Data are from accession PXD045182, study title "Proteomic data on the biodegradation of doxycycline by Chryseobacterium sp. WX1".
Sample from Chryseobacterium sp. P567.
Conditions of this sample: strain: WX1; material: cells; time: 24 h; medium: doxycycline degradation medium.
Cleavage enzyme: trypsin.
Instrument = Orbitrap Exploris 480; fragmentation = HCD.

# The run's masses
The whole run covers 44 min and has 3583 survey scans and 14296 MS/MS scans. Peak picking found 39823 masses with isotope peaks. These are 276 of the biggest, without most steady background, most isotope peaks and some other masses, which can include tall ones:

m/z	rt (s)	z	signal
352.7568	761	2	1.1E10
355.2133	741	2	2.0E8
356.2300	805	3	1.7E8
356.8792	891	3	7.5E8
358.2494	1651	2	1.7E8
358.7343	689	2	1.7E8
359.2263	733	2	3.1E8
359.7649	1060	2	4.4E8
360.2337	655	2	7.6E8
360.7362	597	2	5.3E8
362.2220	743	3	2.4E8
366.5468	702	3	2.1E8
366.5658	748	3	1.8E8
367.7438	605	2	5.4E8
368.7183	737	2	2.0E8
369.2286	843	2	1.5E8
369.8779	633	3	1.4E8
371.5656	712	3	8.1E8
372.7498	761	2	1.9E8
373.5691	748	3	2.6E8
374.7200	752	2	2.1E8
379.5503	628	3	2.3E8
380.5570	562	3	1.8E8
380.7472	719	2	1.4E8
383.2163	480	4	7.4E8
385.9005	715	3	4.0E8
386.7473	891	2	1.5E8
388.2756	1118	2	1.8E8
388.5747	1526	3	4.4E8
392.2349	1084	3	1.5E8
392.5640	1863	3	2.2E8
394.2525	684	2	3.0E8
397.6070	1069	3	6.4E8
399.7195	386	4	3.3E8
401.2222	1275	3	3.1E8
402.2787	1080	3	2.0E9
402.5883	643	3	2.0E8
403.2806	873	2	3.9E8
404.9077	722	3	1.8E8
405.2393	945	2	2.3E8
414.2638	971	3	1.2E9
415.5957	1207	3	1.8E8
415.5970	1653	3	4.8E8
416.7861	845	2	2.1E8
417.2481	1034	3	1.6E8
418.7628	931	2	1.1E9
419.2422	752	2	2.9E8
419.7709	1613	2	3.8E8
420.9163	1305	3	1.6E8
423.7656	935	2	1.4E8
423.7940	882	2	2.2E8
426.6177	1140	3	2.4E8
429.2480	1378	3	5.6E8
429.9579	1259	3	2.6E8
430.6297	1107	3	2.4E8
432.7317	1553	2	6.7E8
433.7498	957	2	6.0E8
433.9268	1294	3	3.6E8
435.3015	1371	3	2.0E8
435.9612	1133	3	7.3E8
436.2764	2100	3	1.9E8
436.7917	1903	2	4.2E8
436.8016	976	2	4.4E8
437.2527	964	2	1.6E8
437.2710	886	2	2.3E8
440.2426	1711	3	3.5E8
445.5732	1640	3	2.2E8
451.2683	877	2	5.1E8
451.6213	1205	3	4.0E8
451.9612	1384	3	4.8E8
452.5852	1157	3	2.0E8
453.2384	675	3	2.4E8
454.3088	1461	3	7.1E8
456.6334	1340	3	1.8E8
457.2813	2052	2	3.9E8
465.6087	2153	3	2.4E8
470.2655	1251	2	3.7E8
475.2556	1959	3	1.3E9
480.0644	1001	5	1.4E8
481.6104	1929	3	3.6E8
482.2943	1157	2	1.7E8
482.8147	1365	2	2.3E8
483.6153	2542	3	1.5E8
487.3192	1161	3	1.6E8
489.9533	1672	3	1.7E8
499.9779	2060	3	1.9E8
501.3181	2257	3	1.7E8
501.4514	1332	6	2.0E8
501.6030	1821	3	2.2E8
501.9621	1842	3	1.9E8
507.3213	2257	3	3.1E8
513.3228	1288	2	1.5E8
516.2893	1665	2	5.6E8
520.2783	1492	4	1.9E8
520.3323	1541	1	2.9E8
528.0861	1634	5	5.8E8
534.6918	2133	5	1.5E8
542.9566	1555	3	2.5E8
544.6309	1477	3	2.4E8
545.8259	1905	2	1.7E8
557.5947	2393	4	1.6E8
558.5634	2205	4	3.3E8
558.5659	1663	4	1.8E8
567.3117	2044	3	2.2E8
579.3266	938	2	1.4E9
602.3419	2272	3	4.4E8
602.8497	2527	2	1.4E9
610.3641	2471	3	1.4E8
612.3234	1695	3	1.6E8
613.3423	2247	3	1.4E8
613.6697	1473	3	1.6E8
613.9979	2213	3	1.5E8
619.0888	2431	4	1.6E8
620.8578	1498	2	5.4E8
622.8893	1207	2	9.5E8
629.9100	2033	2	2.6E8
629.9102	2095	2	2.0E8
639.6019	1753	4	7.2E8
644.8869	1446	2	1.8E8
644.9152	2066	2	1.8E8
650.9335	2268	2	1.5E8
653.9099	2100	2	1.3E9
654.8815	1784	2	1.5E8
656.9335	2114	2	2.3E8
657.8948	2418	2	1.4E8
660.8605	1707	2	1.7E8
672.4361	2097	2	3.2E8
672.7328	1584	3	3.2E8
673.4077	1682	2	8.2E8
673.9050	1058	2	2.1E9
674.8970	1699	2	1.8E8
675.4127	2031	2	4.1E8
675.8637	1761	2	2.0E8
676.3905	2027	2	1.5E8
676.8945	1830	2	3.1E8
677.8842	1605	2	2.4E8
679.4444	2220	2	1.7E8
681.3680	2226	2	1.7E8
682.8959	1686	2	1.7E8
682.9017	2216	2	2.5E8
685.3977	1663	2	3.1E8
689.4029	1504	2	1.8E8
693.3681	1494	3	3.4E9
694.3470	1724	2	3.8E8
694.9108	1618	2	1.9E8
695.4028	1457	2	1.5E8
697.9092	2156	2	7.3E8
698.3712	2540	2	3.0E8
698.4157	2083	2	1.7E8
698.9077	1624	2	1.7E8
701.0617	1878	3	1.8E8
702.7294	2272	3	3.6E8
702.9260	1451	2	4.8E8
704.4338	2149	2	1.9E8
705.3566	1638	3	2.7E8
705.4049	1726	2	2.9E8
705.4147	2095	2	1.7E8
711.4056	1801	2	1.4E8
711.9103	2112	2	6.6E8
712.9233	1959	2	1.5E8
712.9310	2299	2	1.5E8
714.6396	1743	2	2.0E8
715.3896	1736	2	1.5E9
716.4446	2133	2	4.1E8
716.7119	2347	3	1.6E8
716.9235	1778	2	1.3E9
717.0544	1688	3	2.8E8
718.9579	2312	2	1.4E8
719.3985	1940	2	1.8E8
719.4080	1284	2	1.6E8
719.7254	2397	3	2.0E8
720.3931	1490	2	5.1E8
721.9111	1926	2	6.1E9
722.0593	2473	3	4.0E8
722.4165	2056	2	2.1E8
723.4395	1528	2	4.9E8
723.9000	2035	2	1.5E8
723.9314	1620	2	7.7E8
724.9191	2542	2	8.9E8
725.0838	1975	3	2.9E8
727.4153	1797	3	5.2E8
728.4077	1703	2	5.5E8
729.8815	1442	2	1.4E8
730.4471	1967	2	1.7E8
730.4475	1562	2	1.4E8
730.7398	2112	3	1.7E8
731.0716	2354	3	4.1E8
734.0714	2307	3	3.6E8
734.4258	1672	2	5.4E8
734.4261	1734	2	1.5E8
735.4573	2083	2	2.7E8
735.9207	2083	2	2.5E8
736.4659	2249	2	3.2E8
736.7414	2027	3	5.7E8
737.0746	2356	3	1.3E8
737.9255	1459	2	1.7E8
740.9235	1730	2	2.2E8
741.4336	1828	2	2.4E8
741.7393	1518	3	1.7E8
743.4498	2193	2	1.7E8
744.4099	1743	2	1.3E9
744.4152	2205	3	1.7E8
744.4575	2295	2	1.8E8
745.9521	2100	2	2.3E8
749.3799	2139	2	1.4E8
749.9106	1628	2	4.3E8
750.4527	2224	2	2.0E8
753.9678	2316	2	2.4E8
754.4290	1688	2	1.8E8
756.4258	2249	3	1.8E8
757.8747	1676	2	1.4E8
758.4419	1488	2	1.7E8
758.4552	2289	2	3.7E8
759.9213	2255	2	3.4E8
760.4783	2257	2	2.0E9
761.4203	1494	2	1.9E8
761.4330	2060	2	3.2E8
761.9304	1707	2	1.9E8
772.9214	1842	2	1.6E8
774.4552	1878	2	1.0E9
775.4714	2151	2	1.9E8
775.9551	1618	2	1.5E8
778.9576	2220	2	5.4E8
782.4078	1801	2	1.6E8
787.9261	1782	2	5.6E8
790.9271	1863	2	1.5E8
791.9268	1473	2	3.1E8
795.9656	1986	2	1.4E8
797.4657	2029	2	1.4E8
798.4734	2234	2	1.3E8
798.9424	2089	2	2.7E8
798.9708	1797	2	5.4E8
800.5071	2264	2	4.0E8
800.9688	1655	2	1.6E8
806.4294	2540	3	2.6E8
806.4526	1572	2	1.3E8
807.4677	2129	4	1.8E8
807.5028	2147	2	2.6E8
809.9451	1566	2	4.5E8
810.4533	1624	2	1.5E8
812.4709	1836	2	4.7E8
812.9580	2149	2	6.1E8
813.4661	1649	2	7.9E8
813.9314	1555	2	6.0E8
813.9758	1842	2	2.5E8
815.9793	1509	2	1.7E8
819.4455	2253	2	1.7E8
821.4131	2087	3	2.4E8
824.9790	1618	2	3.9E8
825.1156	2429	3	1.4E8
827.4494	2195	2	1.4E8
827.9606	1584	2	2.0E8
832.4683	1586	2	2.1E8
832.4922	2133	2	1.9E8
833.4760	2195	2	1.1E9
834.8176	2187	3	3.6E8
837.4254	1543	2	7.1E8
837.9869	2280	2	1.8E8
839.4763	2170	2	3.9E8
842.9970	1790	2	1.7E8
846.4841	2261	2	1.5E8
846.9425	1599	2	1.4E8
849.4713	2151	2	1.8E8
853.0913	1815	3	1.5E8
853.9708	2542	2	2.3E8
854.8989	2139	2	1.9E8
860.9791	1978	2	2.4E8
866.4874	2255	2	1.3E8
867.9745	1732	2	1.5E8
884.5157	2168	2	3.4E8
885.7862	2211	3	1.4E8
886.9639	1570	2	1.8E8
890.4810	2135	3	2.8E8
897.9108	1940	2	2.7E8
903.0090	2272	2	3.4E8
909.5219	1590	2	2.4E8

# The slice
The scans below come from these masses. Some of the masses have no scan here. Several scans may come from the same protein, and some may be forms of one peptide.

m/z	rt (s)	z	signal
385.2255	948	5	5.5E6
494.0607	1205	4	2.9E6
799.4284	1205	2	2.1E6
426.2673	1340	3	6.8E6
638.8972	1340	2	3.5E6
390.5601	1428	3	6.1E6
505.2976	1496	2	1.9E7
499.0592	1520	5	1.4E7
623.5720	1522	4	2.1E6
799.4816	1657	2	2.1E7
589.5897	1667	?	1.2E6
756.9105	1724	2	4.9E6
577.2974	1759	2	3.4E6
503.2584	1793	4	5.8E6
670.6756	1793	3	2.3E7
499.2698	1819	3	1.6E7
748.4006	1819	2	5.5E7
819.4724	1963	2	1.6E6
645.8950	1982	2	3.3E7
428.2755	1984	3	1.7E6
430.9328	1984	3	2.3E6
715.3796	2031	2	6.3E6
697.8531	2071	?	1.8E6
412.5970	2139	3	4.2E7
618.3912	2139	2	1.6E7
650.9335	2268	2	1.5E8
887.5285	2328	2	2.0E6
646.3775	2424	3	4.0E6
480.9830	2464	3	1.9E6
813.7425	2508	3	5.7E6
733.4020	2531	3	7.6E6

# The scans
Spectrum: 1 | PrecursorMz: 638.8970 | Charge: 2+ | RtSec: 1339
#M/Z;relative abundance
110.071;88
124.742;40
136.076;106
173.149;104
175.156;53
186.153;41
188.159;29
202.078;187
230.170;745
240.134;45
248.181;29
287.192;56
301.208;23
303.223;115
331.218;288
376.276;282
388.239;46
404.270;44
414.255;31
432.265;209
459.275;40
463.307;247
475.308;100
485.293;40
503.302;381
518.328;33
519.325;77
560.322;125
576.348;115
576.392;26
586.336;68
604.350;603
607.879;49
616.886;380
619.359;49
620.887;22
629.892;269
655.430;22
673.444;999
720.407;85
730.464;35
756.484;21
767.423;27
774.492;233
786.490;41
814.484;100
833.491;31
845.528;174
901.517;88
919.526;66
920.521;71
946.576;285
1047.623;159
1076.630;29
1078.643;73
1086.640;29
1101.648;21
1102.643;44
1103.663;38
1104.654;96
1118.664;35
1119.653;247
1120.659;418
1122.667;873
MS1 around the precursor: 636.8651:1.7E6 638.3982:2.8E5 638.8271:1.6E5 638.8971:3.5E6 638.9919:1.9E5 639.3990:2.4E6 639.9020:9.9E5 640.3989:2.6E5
Assignment: (tmt)-TTATPLSK(tmt), very high, 99%
Source protein: ATP synthase subunit delta (atpH, A0A1Z3W0T4, Chryseobacterium indologenes)
Explained peaks:
ion	m/z
tag ion	230.170
a1	303.223
b1	331.218
y1	376.276
a2	404.270
b2-H2O	414.255
b2	432.265
y2	463.307
a3	475.308
b3-H2O	485.293
b3	503.302
y3	576.392
b4-H2O	586.336
b4	604.350
p-H2O++	629.892
y4-H2O	655.430
y4	673.444
y5-H2O	756.484
y5	774.492
a6	786.490
b6	814.484
y6	845.528
b7	901.517
y7	946.576

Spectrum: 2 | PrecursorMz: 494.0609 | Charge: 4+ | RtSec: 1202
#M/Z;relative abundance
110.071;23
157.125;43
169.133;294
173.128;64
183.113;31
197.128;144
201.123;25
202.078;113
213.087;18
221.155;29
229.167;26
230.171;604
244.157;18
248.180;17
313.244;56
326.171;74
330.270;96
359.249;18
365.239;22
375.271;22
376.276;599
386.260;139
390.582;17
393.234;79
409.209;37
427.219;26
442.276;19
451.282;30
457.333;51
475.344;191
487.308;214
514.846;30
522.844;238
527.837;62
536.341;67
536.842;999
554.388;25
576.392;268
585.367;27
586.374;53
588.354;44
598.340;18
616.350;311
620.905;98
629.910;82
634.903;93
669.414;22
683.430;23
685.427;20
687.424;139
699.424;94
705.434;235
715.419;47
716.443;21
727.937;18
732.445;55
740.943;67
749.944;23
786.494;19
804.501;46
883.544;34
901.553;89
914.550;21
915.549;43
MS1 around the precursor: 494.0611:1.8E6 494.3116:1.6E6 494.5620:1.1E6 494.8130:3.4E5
Assignment: K(tmt)EEVK(tmt)PVETVK(tmt), moderate, 70%; or (tmt)-KEEVK(tmt)PVETVK(tmt), very low, 30%
Source protein: Translation initiation factor IF-2 (infB, A0A411DR33, Chryseobacterium indologenes)
Explained peaks for the first candidate:
ion	m/z
internal-PV-CO	169.133
internal-TV-CO	173.128
internal-TV-H2O	183.113
internal-PV	197.128
internal-TV	201.123
tag ion	230.171
b2++	244.157
internal-PVE	326.171
a1	330.270
y1-NH3	359.249
y1	376.276
b6+++	390.582
internal-PVET	427.219
y6-H2O++	442.276
y6++	451.282
y2-H2O	457.333
y2	475.344
b2	487.308
b5-H2O++	527.837
b5++	536.842
internal-VK(tmt)P	554.388
y3	576.392
b6++	585.367
internal-EVK(tmt)	586.374
a3	588.354
b3-H2O	598.340
b3	616.350
y7-H2O++	620.905
y7++	629.910
b7++	634.903
internal-EVK(tmt)P	683.430
y4-H2O	687.424
b8++	699.424
y4	705.434
b4	715.419
b9-H2O++	740.943
b9++	749.944
y5-H2O	786.494
y5	804.501
y6-H2O	883.544
y6	901.553

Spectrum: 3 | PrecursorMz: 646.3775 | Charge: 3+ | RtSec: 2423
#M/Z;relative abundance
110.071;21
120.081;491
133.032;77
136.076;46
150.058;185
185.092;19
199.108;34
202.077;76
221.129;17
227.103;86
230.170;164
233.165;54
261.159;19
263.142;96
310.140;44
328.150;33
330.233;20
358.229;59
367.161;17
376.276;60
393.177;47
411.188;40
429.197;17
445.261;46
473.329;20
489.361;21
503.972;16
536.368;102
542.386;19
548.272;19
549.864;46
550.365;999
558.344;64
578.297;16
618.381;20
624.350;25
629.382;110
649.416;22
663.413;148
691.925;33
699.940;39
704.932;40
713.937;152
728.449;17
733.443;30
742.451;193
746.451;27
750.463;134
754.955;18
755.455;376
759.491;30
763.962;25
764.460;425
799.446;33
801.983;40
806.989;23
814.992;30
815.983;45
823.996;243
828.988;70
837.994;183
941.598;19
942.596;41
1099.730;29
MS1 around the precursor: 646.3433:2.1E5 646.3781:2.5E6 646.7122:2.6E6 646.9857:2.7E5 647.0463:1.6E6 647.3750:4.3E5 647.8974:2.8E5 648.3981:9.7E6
Assignment: (tmt)-QSLALK(tmt)PETTFIM, very high, 99%
Source protein: Sigma-54-dependent Fis family transcriptional regulator (EU348_21545, A0A411DTI8, Chryseobacterium indologenes)
Explained peaks:
ion	m/z
imm F	120.081
y1	150.058
internal-PE-CO	199.108
internal-PE	227.103
tag ion	230.170
internal-FI-CO	233.165
internal-FI	261.159
y2	263.142
internal-PET-H2O	310.140
internal-PET	328.150
a1	330.233
b1	358.229
internal-PETT	429.197
b2	445.261
internal-ALK(tmt)	542.386
b6++	550.365
b3	558.344
b4	629.382
b8++	663.413
b9-H2O++	704.932
b9++	713.937
b10-H2O++	755.455
b10++	764.460
b11-H2O++	828.988
b11++	837.994
b6	1099.730

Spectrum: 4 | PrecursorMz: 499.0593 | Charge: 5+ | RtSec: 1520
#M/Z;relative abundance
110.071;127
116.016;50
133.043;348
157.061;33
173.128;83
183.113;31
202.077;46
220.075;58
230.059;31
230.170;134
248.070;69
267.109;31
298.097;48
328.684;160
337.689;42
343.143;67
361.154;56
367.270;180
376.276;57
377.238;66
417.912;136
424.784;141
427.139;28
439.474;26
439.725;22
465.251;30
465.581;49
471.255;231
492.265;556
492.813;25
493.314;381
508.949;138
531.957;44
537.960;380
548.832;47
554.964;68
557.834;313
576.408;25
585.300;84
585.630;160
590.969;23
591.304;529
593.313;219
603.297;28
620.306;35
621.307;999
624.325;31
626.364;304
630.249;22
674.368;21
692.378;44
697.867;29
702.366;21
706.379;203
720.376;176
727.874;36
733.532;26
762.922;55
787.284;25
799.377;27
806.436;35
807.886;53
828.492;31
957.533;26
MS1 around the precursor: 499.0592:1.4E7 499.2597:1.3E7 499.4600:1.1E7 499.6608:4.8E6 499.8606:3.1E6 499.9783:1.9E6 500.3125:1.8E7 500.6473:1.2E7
Assignment: (tmt)-FDEVC(cam)SLC(cam)HEHDK(tmt)K(tmt), very high, 99%
Source protein: Proline dehydrogenase (EU348_02660, A0A411DIB4, Chryseobacterium indologenes)
Explained peaks:
ion	m/z
imm H	110.071
imm C(cam)	133.043
internal-C(cam)S-CO	220.075
internal-C(cam)S-H2O	230.059
tag ion	230.170
internal-C(cam)S	248.070
internal-HE	267.109
internal-C(cam)H	298.097
internal-C(cam)SL-H2O	343.143
internal-C(cam)SL	361.154
y2++	367.270
y1	376.276
b1	377.238
y6+++	417.912
y3++	424.784
internal-C(cam)HE	427.139
y7+++	471.255
b2	492.265
y4++	493.314
y8+++	508.949
y9+++	537.960
y5-H2O++	548.832
y5++	557.834
y10+++	591.304
a3	593.313
b3-H2O	603.297
b3	621.307
y11+++	624.325
y6++	626.364
a4	692.378
y7-NH3++	697.867
b4-H2O	702.366
y7++	706.379
b4	720.376
y2	733.532
y8++	762.922
y9++	806.436

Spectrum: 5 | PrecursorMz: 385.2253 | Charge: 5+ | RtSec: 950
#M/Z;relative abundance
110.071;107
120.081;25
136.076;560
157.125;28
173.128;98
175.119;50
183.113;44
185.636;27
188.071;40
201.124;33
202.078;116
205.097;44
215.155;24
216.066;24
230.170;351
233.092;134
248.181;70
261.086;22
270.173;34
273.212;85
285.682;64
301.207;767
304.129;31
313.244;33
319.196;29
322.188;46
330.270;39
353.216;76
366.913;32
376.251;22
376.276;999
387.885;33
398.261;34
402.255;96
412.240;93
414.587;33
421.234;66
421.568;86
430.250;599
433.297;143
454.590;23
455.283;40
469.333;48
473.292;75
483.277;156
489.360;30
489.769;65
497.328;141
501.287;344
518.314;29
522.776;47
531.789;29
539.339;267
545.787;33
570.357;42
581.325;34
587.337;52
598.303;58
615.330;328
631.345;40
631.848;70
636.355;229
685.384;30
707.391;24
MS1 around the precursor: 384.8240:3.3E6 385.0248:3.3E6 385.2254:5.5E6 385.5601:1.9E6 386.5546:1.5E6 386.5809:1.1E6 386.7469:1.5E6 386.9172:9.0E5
Assignment: (tmt)-APIVTVMGHVDHGK(tmt) at M+3, high, 95%
Source protein: a variant or close relative of Translation initiation factor IF-2 (infB, A0A411DR33, Chryseobacterium indologenes)
Explained peaks:
ion	m/z
imm H	110.071
tag ion	230.170
a1	273.212
y3++	285.682
b1	301.207
y1	376.276
b2	398.261
y2	433.297
y7++	489.769
y3	570.357
y4	685.384

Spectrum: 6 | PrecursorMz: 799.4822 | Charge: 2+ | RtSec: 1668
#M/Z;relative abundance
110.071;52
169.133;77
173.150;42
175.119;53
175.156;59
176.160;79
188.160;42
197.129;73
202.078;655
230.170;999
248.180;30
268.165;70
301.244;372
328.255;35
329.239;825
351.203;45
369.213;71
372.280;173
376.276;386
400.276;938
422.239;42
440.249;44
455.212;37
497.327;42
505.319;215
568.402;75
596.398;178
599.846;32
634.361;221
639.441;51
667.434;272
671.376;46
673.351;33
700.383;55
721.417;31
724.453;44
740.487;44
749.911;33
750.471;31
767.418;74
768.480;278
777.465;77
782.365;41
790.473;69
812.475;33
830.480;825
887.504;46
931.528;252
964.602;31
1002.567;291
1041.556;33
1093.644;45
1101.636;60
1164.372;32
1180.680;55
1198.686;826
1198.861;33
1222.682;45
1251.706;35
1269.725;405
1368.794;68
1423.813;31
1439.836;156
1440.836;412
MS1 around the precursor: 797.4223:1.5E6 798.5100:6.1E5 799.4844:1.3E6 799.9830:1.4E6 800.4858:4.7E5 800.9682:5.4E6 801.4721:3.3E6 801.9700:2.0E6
Assignment: (tmt)-VAPVATPVEEK(tmt), very high, 99%
Source protein: Translation initiation factor IF-2 (infB, A0A411DR33, Chryseobacterium indologenes)
Explained peaks:
ion	m/z
internal-PV-CO	169.133
internal-PV	197.129
tag ion	230.170
internal-APV	268.165
a1	301.244
b1	329.239
internal-PVAT	369.213
a2	372.280
y1	376.276
b2	400.276
internal-PVEE	455.212
b3	497.327
y2	505.319
a4	568.402
b4	596.398
y9++	599.846
y3	634.361
a5	639.441
b5	667.434
a6	740.487
b6-H2O	750.471
b6	768.480
p-H2O++	790.473
y5-H2O	812.475
y5	830.480
y6	931.528
b8	964.602
y7	1002.567
b9	1093.644
y8	1101.636
y9-H2O	1180.680
y9	1198.686
b10	1222.682
y10-H2O	1251.706
y10	1269.725

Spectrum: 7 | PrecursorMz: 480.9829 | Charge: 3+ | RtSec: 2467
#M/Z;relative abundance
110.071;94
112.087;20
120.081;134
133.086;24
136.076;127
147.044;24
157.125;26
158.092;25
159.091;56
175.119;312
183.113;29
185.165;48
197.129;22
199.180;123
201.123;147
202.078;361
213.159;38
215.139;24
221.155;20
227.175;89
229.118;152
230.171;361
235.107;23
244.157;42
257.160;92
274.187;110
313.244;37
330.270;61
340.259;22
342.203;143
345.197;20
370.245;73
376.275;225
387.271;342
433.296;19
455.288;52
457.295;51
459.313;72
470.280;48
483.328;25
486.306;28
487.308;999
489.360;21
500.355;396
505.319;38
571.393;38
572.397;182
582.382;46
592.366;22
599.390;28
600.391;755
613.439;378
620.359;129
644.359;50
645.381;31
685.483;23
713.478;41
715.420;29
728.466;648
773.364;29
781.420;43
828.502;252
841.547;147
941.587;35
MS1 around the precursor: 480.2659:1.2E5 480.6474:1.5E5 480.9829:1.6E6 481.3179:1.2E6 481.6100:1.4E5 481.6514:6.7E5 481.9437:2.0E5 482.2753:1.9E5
Assignment: K(tmt)ELLDLILVR, high, 95%
Source protein: Tryptophan--tRNA ligase (trpS, A0A411DNV6, Chryseobacterium indologenes)
Explained peaks:
ion	m/z
imm R-NH3	112.087
y1-NH3	158.092
y1	175.119
internal-LV-CO	185.165
internal-LL-CO	199.180
internal-LD-CO	201.123
internal-LV	213.159
internal-LL	227.175
internal-LD	229.118
tag ion	230.171
b2++	244.157
y2-NH3	257.160
y2	274.187
a1	330.270
internal-LIL	340.259
internal-LLD	342.203
y3-NH3	370.245
y3	387.271
internal-LLDL	455.288
a2	459.313
b2-NH3	470.280
y4-NH3	483.328
b2	487.308
y4	500.355
a3	572.397
b3-H2O	582.382
b3	600.391
y5	613.439
a4	685.483
b4	713.478
y6	728.466
b5	828.502
y7	841.547
b6	941.587

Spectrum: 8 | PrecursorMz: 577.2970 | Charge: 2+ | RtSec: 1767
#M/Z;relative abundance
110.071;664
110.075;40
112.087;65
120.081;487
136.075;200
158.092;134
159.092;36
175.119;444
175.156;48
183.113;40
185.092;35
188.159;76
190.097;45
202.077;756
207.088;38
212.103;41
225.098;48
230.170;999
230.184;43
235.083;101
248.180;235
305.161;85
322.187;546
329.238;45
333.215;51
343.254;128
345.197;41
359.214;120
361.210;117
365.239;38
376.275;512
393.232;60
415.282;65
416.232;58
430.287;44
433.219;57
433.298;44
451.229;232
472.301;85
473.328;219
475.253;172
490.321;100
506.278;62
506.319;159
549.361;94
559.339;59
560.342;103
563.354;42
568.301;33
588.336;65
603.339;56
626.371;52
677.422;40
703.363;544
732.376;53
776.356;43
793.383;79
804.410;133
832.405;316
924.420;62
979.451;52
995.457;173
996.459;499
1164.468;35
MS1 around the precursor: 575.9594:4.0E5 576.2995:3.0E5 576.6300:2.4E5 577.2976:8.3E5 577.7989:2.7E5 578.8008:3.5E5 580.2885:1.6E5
Assignment: (tmt)-MNIDEFR, high, 90%
Source protein: Uncharacterized protein (EU348_20060, A0A411DSJ5, Chryseobacterium indologenes)
Explained peaks:
ion	m/z
imm R-NH3	112.087
imm F	120.081
y1-NH3	158.092
y1	175.119
tag ion	230.170
y2-NH3	305.161
y2	322.187
a1	333.215
b1	361.210
y3-H2O	433.219
y3	451.229
b2	475.253
a3	560.342
b3	588.336
b4	703.363
y6-NH3	776.356
y6	793.383
a5	804.410
b5	832.405

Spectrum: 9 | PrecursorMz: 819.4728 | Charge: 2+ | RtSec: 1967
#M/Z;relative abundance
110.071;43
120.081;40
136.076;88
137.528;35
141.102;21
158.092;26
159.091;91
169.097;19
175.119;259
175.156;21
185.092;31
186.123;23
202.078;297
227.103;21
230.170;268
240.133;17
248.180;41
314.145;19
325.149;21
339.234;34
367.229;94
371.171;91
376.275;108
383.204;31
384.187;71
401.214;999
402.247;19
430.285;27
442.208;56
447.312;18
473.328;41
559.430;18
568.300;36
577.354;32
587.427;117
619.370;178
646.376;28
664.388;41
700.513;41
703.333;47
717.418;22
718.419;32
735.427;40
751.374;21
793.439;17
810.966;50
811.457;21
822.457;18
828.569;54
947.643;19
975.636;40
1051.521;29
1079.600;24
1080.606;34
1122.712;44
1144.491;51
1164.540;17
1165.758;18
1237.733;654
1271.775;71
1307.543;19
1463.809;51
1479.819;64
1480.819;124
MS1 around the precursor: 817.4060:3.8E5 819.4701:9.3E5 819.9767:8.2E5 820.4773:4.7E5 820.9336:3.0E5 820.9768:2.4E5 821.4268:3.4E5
Assignment: (tmt)-K(tmt)LQFFDPER, very high, 99%
Source protein: Glycine--tRNA ligase (glyQS, A0A1Z3W6S5, Chryseobacterium indologenes)
Explained peaks:
ion	m/z
imm F	120.081
y1-NH3	158.092
y1	175.119
internal-PE	227.103
tag ion	230.170
y3-H2O	383.204
y3-NH3	384.187
y3	401.214
a1	559.430
b1	587.427
b6++	619.370
b2	700.513
p-NH3++	810.966
b3	828.569
a4	947.643
b4	975.636
y8	1051.521
b5	1122.712
b6	1237.733

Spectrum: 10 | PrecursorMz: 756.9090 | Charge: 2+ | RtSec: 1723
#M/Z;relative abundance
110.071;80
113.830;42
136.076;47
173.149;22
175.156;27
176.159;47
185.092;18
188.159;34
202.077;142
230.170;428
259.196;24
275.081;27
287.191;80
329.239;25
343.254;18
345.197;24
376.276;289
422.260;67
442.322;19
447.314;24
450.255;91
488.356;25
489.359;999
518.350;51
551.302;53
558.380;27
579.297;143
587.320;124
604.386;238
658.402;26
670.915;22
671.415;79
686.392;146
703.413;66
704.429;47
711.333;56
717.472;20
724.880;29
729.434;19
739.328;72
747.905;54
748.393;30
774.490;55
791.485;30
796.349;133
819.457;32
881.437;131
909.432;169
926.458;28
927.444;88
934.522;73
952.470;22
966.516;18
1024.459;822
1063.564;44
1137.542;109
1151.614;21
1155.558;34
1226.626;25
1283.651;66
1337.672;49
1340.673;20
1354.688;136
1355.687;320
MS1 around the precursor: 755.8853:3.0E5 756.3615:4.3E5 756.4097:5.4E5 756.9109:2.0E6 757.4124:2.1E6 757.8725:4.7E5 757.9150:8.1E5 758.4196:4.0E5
Assignment: (tmt)-GYEC(cam)GLN(deam)LK(tmt), very high, 99%
Source protein: Translation initiation factor IF-2 (infB, A0A411DR33, Chryseobacterium indologenes)
Explained peaks:
ion	m/z
imm Y	136.076
tag ion	230.170
a1	259.196
b1	287.191
y1	376.276
a2	422.260
b2	450.255
y2	489.359
a3	551.302
b3	579.297
y3	604.386
a4	711.333
y4	717.472
b4	739.328
p-H2O++	747.905
p-NH3++	748.393
y5	774.490
b5	796.349
a6	881.437
b6	909.432
y6	934.522
b7	1024.459
y7	1063.564
b8	1137.542
y8	1226.626

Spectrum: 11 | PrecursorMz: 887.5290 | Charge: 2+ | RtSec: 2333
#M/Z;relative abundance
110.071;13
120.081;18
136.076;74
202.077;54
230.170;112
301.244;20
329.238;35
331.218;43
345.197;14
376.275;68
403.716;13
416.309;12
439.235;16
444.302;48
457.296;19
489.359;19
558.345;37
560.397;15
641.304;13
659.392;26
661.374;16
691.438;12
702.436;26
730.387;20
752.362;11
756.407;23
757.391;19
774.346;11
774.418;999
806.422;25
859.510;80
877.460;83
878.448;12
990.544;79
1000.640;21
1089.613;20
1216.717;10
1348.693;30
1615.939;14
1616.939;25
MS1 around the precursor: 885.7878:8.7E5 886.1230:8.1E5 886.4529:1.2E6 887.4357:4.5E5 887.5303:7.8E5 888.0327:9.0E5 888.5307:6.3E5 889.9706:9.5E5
Assignment: (tmt)-VQTTDIPVMALK(tmt), very high, 99%
Source protein: Iron-regulated ABC transporter permease protein SufD (SAMN05421785_107131, A0A1N7PRB8, Chryseobacterium gambrini)
Explained peaks:
ion	m/z
tag ion	230.170
a1	301.244
b1	329.238
y1	376.275
b2	457.296
y2	489.359
b3	558.345
y3	560.397
b4	659.392
y4	691.438
b5-H2O	756.407
b5-NH3	757.391
b5	774.418
y7	1000.640
y9	1216.717

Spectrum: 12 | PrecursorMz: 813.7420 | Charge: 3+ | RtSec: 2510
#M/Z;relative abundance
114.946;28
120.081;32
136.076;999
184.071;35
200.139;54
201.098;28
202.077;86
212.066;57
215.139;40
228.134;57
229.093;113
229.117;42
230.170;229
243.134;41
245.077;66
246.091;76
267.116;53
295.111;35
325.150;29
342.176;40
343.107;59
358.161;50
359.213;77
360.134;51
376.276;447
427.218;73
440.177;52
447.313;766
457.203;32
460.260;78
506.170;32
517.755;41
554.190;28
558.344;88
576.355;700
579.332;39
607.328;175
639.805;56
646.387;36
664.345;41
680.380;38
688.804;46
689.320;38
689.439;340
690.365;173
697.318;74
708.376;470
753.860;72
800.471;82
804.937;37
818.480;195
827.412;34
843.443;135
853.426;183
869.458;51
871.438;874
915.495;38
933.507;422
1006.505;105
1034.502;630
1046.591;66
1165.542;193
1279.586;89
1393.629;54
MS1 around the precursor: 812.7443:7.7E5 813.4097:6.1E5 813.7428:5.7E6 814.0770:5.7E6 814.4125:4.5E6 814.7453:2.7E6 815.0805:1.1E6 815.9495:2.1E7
Assignment: none found

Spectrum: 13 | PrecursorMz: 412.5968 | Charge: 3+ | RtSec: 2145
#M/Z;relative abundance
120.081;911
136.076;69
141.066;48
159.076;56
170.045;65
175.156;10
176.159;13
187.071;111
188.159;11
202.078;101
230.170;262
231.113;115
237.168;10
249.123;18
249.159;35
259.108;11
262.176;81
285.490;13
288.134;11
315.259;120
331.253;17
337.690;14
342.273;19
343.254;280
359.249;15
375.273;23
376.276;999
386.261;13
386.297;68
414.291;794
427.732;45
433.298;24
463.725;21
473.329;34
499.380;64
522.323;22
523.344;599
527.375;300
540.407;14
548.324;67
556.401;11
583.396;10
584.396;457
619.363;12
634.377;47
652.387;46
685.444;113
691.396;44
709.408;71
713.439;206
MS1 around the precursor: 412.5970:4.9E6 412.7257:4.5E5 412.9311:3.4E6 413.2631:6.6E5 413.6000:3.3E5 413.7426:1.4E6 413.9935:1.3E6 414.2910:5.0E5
Assignment: (tmt)-IALGEFK(tmt), high, 90%
Source protein: Translation initiation factor IF-2 (infB, A0A411DR33, Chryseobacterium indologenes)
Explained peaks:
ion	m/z
imm F	120.081
internal-GE-CO	159.076
internal-GE	187.071
tag ion	230.170
y2++	262.176
a1	315.259
b1	343.254
y1-NH3	359.249
y1	376.276
a2	386.297
b2	414.291
a3	499.380
y2	523.344
b3	527.375
a4	556.401
b4	584.396
y3-H2O	634.377
y3	652.387
a5	685.444
y4-H2O	691.396
y4	709.408
b5	713.439

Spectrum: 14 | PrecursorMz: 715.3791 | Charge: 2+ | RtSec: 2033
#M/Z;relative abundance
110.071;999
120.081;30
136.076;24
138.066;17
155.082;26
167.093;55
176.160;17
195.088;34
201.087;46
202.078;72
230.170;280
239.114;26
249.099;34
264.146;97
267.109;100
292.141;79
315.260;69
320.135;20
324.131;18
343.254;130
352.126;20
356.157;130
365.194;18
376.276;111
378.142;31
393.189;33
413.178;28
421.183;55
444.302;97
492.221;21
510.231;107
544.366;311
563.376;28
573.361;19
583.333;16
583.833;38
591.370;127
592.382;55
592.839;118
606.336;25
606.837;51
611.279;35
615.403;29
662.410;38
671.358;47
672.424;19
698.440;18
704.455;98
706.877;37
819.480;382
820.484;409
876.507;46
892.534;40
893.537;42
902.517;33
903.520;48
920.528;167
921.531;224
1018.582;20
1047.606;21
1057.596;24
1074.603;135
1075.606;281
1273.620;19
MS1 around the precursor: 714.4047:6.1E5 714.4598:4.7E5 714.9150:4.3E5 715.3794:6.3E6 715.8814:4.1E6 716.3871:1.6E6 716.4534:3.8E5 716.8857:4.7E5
Assignment: (tmt)-ITFLDTPGHEA, very high, 99%
Source protein: Translation initiation factor IF-2 (infB, A0A411DR33, Chryseobacterium indologenes)
Explained peaks:
ion	m/z
imm H	110.071
imm F	120.081
internal-PG	155.082
internal-GH-CO	167.093
internal-GH	195.088
y2-H2O	201.087
tag ion	230.170
internal-HE-CO	239.114
internal-HE-H2O	249.099
internal-HE	267.109
internal-PGH	292.141
a1	315.260
internal-GHE	324.131
b1	343.254
y3	356.157
internal-TPGH	393.189
y4	413.178
internal-PGHE	421.183
b2	444.302
y5-H2O	492.221
y5	510.231
a3	563.376
b3-H2O	573.361
b3	591.370
b9++	606.336
y6	611.279
b4	704.455
b5	819.480
a6	892.534
a6 iso1	893.537
b6-H2O	902.517
b6	920.528
b8	1074.603

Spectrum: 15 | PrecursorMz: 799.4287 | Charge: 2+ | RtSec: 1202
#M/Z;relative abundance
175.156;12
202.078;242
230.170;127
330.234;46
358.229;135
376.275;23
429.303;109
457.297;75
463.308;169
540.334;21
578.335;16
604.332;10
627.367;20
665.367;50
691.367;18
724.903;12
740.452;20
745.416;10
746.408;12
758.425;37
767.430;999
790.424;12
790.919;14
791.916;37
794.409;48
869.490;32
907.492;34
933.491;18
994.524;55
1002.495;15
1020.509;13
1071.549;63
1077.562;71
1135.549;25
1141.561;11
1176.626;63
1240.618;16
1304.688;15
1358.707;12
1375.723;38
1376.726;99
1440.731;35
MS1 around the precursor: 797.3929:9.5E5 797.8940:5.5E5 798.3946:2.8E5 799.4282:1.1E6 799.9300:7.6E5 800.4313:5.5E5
Assignment: (tmt)-QVM(ox)SIESDSK(tmt), very high, 99%
Source protein: Tryptophan--tRNA ligase (trpS, A0A411DNV6, Chryseobacterium indologenes)
Explained peaks:
ion	m/z
tag ion	230.170
a1	330.234
b1	358.229
y1	376.275
a2	429.303
b2	457.297
y2	463.308
b3-CH4SO	540.334
y3	578.335
b3	604.332
b4-CH4SO	627.367
y4	665.367
b4	691.367
b5-CH4SO	740.452
p-CH4SO++	767.430
p-H2O++	790.424
p-NH3++	790.919
y5	794.409
b6-CH4SO	869.490
y6	907.492
b6	933.491
y7	994.524
b8-CH4SO	1071.549
y8-CH4SO	1077.562
b8	1135.549
y8	1141.561
y9-CH4SO	1176.626
y9	1240.618

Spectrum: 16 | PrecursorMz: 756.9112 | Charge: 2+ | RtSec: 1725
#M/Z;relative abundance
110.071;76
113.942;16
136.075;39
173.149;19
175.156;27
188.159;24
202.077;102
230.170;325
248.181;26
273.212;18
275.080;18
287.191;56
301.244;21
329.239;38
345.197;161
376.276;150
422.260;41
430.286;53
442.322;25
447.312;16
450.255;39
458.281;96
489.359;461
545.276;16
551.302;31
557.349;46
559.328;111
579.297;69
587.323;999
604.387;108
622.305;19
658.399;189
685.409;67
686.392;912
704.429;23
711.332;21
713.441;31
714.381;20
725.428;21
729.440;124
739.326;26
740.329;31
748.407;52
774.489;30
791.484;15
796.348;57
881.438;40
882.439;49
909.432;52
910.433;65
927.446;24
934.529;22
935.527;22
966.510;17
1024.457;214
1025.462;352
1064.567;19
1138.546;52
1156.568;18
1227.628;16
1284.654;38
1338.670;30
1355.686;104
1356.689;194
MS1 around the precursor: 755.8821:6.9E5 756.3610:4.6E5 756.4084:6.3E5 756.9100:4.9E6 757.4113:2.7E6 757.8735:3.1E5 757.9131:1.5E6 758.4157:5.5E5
Same precursor as scan 10 and at about the same time. Recurring here: that scan's b5, b6, b7, y1, y2, y3, y5 and y6.
Assignment: (tmt)-GYEC(cam)GLN(deam)LK(tmt), very high, 99%
Source protein: Translation initiation factor IF-2 (infB, A0A411DR33, Chryseobacterium indologenes)
Explained peaks:
ion	m/z
imm Y	136.075
tag ion	230.170
b1	287.191
y1	376.276
a2	422.260
b2	450.255
y2	489.359
a3	551.302
b3	579.297
y3	604.387
a4	711.332
b4	739.326
y5	774.489
b5	796.348
a6	881.438
b6	909.432
y6	934.529
y6 iso1	935.527
b7	1024.457

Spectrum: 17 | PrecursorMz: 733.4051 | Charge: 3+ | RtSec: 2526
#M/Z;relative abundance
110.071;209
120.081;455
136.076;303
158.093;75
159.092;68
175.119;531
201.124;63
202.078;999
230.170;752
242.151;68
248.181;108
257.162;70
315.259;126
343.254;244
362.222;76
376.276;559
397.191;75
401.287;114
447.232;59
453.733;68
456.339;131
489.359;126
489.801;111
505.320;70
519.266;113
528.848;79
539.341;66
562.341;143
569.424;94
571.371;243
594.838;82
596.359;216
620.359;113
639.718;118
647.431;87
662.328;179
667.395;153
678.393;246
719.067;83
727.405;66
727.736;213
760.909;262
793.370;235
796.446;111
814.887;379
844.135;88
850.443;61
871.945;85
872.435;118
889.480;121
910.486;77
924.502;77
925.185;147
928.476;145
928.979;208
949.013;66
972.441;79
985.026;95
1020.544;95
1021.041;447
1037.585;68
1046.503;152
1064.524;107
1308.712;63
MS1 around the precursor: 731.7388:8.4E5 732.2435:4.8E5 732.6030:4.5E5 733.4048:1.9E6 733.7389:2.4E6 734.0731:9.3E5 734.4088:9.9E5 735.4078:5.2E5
Assignment: (tmt)-LIILGGNTVSEGDVASFVR with a sodium ion in place of a proton (+21.982 Da); the site is not settled, low, 40%; or none of these, low, 60%
Source protein: Sigma-54-dependent Fis family transcriptional regulator (EU348_21545, A0A411DTI8, Chryseobacterium indologenes), if the peptide is right
Explained peaks:
ion	m/z
imm F	120.081
y1-NH3	158.093
y1	175.119
tag ion	230.170
y2-NH3	257.162
a1	315.259
b1	343.254
b2	456.339
b3	569.424
y6	678.393
p-H2O+++	727.405
p-NH3+++	727.736
y17++	871.945
y18++	928.476
y18++ iso1	928.979

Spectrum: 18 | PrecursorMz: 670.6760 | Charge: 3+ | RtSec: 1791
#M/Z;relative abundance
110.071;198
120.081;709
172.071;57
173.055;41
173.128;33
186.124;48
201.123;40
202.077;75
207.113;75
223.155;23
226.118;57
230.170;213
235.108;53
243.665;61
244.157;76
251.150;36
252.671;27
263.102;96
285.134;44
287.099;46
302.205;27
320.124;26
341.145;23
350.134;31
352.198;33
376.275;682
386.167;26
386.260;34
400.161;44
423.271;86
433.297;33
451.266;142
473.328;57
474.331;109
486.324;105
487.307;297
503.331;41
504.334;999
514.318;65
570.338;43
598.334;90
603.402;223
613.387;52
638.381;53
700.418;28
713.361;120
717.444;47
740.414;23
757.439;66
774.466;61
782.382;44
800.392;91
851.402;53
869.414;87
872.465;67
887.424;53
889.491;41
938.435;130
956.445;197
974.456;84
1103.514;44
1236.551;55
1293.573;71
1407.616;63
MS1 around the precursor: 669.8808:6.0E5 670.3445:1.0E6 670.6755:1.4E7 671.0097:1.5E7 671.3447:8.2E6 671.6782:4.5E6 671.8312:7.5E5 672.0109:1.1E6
Assignment: VTLHFDSSSFDGNVQK(tmt), very high, 99%
Source protein: DUF1573 domain-containing protein (EU348_01980, A0A411DHZ0, Chryseobacterium indologenes)
Explained peaks:
ion	m/z
imm H	110.071
imm F	120.081
internal-GN	172.071
internal-DG	173.055
a2	173.128
b2	201.123
internal-SF-CO	207.113
internal-LH-CO	223.155
tag ion	230.170
internal-SF	235.108
y2-NH3++	244.157
internal-LH	251.150
y2++	252.671
internal-FD	263.102
internal-HF	285.134
internal-DGN	287.099
y3++	302.205
internal-FDG	320.124
internal-FDS	350.134
internal-TLH	352.198
y1	376.275
internal-DGNV	386.167
internal-HFD	400.161
a4	423.271
b4	451.266
y2-H2O	486.324
y2-NH3	487.307
y2	504.334
a5	570.338
b5	598.334
y3	603.402
y4-NH3	700.418
b6	713.361
y4	717.444
y5-NH3	757.439
y5	774.466
b7-H2O	782.382
b7	800.392
b8-H2O	869.414
y6-NH3	872.465
b8	887.424
y6	889.491
b9-H2O	956.445
b9	974.456
b10-H2O	1103.514
b11	1236.551
b12	1293.573
b13	1407.616

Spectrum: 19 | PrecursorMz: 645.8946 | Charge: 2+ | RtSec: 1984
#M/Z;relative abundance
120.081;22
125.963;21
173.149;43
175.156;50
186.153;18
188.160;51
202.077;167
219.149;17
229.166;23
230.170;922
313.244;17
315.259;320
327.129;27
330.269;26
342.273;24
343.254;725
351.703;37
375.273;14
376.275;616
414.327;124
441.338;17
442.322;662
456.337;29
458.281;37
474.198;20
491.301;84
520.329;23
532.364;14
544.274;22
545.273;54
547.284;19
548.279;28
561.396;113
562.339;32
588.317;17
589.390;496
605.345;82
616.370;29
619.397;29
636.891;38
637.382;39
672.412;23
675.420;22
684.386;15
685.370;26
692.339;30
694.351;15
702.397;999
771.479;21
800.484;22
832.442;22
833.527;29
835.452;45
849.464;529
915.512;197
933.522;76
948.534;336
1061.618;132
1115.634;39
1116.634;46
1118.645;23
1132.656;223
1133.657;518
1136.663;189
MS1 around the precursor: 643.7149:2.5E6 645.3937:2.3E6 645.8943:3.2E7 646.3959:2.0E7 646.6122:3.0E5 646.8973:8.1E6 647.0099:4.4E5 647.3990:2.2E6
Assignment: (tmt)-LVFPNDK(tmt), high, 95%
Source protein: DUF5103 domain-containing protein (EU348_06005, A0A411DK97, Chryseobacterium indologenes)
Explained peaks:
ion	m/z
imm F	120.081
tag ion	230.170
a1	315.259
internal-PND	327.129
b1	343.254
y4++	351.703
y1	376.275
a2	414.327
b2	442.322
internal-FPND	474.198
y2	491.301
a3	561.396
y3-NH3	588.317
b3	589.390
y3	605.345
p-H2O++	636.891
p-NH3++	637.382
y4-H2O	684.386
y4-NH3	685.370
y4	702.397
b5	800.484
y5-NH3	832.442
y5	849.464
b6	915.512
y6	948.534

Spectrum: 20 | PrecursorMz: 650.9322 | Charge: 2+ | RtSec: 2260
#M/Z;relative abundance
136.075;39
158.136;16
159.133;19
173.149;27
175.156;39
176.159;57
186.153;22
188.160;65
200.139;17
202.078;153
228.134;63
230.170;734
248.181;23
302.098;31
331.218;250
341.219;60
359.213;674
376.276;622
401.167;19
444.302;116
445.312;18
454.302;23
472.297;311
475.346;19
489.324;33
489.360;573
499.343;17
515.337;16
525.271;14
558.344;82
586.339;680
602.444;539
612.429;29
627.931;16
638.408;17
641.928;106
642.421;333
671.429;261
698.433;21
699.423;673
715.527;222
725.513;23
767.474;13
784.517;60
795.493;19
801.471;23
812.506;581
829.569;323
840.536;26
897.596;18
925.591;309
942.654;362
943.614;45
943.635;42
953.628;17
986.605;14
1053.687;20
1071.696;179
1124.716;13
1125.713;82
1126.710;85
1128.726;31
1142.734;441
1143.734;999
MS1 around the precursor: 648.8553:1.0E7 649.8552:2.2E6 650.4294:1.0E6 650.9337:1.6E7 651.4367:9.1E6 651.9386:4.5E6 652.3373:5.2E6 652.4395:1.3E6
Assignment: (tmt)-ELNIILK(tmt), low, 45%; or (tmt)-ELNLLIK(tmt), low, 45%; or (tmt)-EINLLLK(tmt), very low, 10%
Source protein: Translation initiation factor IF-2 (infB, A0A411DR33, Chryseobacterium indologenes)
Explained peaks for the first candidate:
ion	m/z
internal-LN-CO	200.139
internal-LN	228.134
tag ion	230.170
a1	331.218
internal-LNI	341.219
b1	359.213
y1	376.276
a2	444.302
internal-LNII	454.302
b2	472.297
y2	489.360
a3	558.344
b3	586.339
y3	602.444
p-H2O++	641.928
p-NH3++	642.421
a4	671.429
b4	699.423
y4	715.527
a5	784.517
b5	812.506
y5	829.569
a6	897.596
b6	925.591
y6	942.654

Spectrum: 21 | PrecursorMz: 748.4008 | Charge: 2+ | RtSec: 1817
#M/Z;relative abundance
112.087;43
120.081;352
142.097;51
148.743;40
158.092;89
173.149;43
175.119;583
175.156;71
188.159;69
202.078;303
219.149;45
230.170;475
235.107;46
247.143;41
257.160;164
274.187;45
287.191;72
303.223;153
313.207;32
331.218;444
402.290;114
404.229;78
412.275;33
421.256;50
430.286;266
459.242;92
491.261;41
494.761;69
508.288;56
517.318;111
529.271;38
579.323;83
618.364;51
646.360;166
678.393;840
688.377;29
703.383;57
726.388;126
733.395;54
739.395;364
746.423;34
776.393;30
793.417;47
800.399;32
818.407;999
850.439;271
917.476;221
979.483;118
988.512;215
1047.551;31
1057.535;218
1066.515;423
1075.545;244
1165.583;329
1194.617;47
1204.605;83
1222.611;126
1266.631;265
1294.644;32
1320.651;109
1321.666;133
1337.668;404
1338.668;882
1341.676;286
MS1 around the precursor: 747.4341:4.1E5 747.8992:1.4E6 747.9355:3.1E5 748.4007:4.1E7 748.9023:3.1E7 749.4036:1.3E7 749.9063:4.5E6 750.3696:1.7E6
Assignment: (tmt)-TVSEGDVASFVR, very high, 99%
Source protein: Sigma-54-dependent Fis family transcriptional regulator (EU348_21545, A0A411DTI8, Chryseobacterium indologenes)
Explained peaks:
ion	m/z
imm R-NH3	112.087
imm F	120.081
y1-NH3	158.092
y1	175.119
internal-FV-CO	219.149
tag ion	230.170
internal-SF	235.107
internal-FV	247.143
y2-NH3	257.160
y2	274.187
a1	303.223
b1	331.218
a2	402.290
y3-NH3	404.229
b2-H2O	412.275
y3	421.256
b2	430.286
y4-NH3	491.261
y4	508.288
b3	517.318
y5	579.323
a4	618.364
b4	646.360
y6	678.393
b5	703.383
p-H2O++	739.395
y7-NH3	776.393
y7	793.417
b6-H2O	800.399
b6	818.407
y8	850.439
b7	917.476
y9	979.483
b8	988.512
a9	1047.551
b9-H2O	1057.535
y10	1066.515
b9	1075.545
y11	1165.583
a10	1194.617
b10-H2O	1204.605
b10	1222.611

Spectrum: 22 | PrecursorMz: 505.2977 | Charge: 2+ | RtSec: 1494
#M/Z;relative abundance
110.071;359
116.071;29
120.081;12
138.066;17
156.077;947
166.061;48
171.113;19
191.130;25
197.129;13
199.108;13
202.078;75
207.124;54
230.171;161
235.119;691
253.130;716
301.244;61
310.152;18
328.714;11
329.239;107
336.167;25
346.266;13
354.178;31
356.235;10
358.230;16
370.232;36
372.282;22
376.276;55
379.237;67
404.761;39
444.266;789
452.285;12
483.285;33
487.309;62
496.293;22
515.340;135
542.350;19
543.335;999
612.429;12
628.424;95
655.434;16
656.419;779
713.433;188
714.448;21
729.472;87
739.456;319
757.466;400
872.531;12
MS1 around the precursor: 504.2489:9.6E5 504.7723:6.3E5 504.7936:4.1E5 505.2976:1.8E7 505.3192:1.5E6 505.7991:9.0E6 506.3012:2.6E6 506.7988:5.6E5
Assignment: (tmt)-VDVITPH, very high, 99%
Source protein: T9SS type A sorting domain-containing protein (EU348_09295, A0A411DLX3, Chryseobacterium indologenes)
Explained peaks:
ion	m/z
imm H	110.071
y1-H2O	138.066
y1	156.077
internal-TP-CO	171.113
internal-TP	199.108
tag ion	230.171
y2-H2O	235.119
y2	253.130
a1	301.244
b1	329.239
y3-H2O	336.167
y3	354.178
b2	444.266
p-H2O++	496.293
a3	515.340
b3	543.335
a4	628.424
b4	656.419
a5	729.472
b5-H2O	739.456
b5	757.466

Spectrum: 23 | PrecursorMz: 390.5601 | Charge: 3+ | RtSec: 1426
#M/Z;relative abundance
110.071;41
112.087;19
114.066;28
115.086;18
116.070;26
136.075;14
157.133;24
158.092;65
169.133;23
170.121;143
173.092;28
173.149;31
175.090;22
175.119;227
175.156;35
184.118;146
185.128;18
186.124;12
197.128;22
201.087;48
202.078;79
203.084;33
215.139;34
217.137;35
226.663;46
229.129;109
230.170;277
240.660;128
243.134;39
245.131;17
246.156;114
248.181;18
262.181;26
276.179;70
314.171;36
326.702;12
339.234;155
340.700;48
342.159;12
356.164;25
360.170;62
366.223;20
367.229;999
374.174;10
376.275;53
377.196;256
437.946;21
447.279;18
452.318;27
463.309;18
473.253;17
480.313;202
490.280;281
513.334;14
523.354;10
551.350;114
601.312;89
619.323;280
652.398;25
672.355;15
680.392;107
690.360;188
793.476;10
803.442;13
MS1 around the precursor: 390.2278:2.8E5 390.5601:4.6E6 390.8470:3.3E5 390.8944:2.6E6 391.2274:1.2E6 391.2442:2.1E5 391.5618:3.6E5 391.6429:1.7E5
Assignment: (tmt)-HLAELMAR, very high, 99%
Source protein: DNA-binding response regulator (EG352_13500, A0AAD0YUQ9, Chryseobacterium indologenes)
Explained peaks:
ion	m/z
imm H	110.071
imm R-NH3	112.087
internal-LA-CO	157.133
y1-NH3	158.092
internal-AE-CO	173.092
internal-MA-CO	175.090
y1	175.119
b1++	184.118
internal-LA	185.128
internal-AE	201.087
internal-MA	203.084
internal-EL-CO	215.139
internal-LM-CO	217.137
y2-NH3	229.129
tag ion	230.170
b2++	240.660
internal-EL	243.134
internal-LM	245.131
y2	246.156
b3++	276.179
internal-LAE	314.171
a1	339.234
b4++	340.700
internal-ELM-H2O	356.164
y3-NH3	360.170
b1	367.229
internal-ELM	374.174
y3	377.196
a2	452.318
y4-NH3	473.253
b2	480.313
y4	490.280
a3	523.354
b3	551.350
y5-H2O	601.312
y5	619.323
a4	652.398
y6-H2O	672.355
b4	680.392
y6	690.360
b5	793.476
y7	803.442

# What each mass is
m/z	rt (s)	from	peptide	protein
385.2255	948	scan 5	(tmt)-APIVTVMGHVDHGK(tmt) at M+3	a variant or close relative of infB
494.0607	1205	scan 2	K(tmt)EEVK(tmt)PVETVK(tmt) (site uncertain)	infB
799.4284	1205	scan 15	(tmt)-QVM(ox)SIESDSK(tmt)	trpS
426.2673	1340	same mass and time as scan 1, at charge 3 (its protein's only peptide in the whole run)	(tmt)-TTATPLSK(tmt)	atpH (rests on one peptide)
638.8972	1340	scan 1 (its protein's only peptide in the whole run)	(tmt)-TTATPLSK(tmt)	atpH (rests on one peptide)
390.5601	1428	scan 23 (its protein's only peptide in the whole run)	(tmt)-HLAELMAR	DNA-binding response regulator (A0AAD0YUQ9) (rests on one peptide)
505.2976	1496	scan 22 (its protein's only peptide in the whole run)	(tmt)-VDVITPH	T9SS type A sorting domain-containing protein (A0A411DLX3) (rests on one peptide)
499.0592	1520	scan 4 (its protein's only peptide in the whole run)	(tmt)-FDEVC(cam)SLC(cam)HEHDK(tmt)K(tmt)	Proline dehydrogenase (A0A411DIB4) (rests on one peptide)
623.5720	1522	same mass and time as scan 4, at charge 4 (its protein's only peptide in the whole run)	(tmt)-FDEVC(cam)SLC(cam)HEHDK(tmt)K(tmt)	Proline dehydrogenase (A0A411DIB4) (rests on one peptide)
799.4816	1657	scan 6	(tmt)-VAPVATPVEEK(tmt)	infB
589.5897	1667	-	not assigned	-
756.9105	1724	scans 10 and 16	(tmt)-GYEC(cam)GLN(deam)LK(tmt)	infB
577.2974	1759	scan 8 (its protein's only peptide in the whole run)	(tmt)-MNIDEFR	Uncharacterized protein (A0A411DSJ5) (rests on one peptide)
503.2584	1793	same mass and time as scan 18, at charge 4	VTLHFDSSSFDGNVQK(tmt)	DUF1573 domain-containing protein (A0A411DHZ0)
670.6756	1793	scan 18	VTLHFDSSSFDGNVQK(tmt)	DUF1573 domain-containing protein (A0A411DHZ0)
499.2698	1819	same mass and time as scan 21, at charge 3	(tmt)-TVSEGDVASFVR	Sigma-54-dependent Fis family transcriptional regulator (A0A411DTI8)
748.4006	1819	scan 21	(tmt)-TVSEGDVASFVR	Sigma-54-dependent Fis family transcriptional regulator (A0A411DTI8)
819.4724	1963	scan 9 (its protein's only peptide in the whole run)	(tmt)-K(tmt)LQFFDPER	glyQS (rests on one peptide)
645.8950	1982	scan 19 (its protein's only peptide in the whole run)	(tmt)-LVFPNDK(tmt)	DUF5103 domain-containing protein (A0A411DK97) (rests on one peptide)
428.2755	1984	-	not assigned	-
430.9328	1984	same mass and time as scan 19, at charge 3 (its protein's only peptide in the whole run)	(tmt)-LVFPNDK(tmt)	DUF5103 domain-containing protein (A0A411DK97) (rests on one peptide)
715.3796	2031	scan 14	(tmt)-ITFLDTPGHEA	infB
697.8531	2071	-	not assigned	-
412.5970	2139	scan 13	(tmt)-IALGEFK(tmt)	infB
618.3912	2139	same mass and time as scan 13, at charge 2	(tmt)-IALGEFK(tmt)	infB
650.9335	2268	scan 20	(tmt)-ELNIILK(tmt) (I or L uncertain)	infB
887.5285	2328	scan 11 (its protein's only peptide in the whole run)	(tmt)-VQTTDIPVMALK(tmt)	Iron-regulated ABC transporter permease protein SufD (A0A1N7PRB8) (rests on one peptide)
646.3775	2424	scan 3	(tmt)-QSLALK(tmt)PETTFIM	Sigma-54-dependent Fis family transcriptional regulator (A0A411DTI8)
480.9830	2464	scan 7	K(tmt)ELLDLILVR	trpS
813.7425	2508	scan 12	not assigned	-
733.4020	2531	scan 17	(tmt)-LIILGGNTVSEGDVASFVR with a sodium ion in place of a proton (+21.982 Da); the site is not settled (only a guess)	Sigma-54-dependent Fis family transcriptional regulator (A0A411DTI8), if the peptide is right

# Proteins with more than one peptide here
- Scans 2, 5, 6, 10, 13, 14, 16 and 20: 7 peptides of Translation initiation factor IF-2 (infB, A0A411DR33, Chryseobacterium indologenes) or of its close relatives.
- Scans 3 and 21: 2 peptides of Sigma-54-dependent Fis family transcriptional regulator (EU348_21545, A0A411DTI8, Chryseobacterium indologenes). These scans cover residues 68-80 and 382-393 of its 394 residues. Scan 17 may belong here too.
- Scans 7 and 15: 2 peptides of Tryptophan--tRNA ligase (trpS, A0A411DNV6, Chryseobacterium indologenes). These scans cover residues 213-222 and 267-276 of its 322 residues.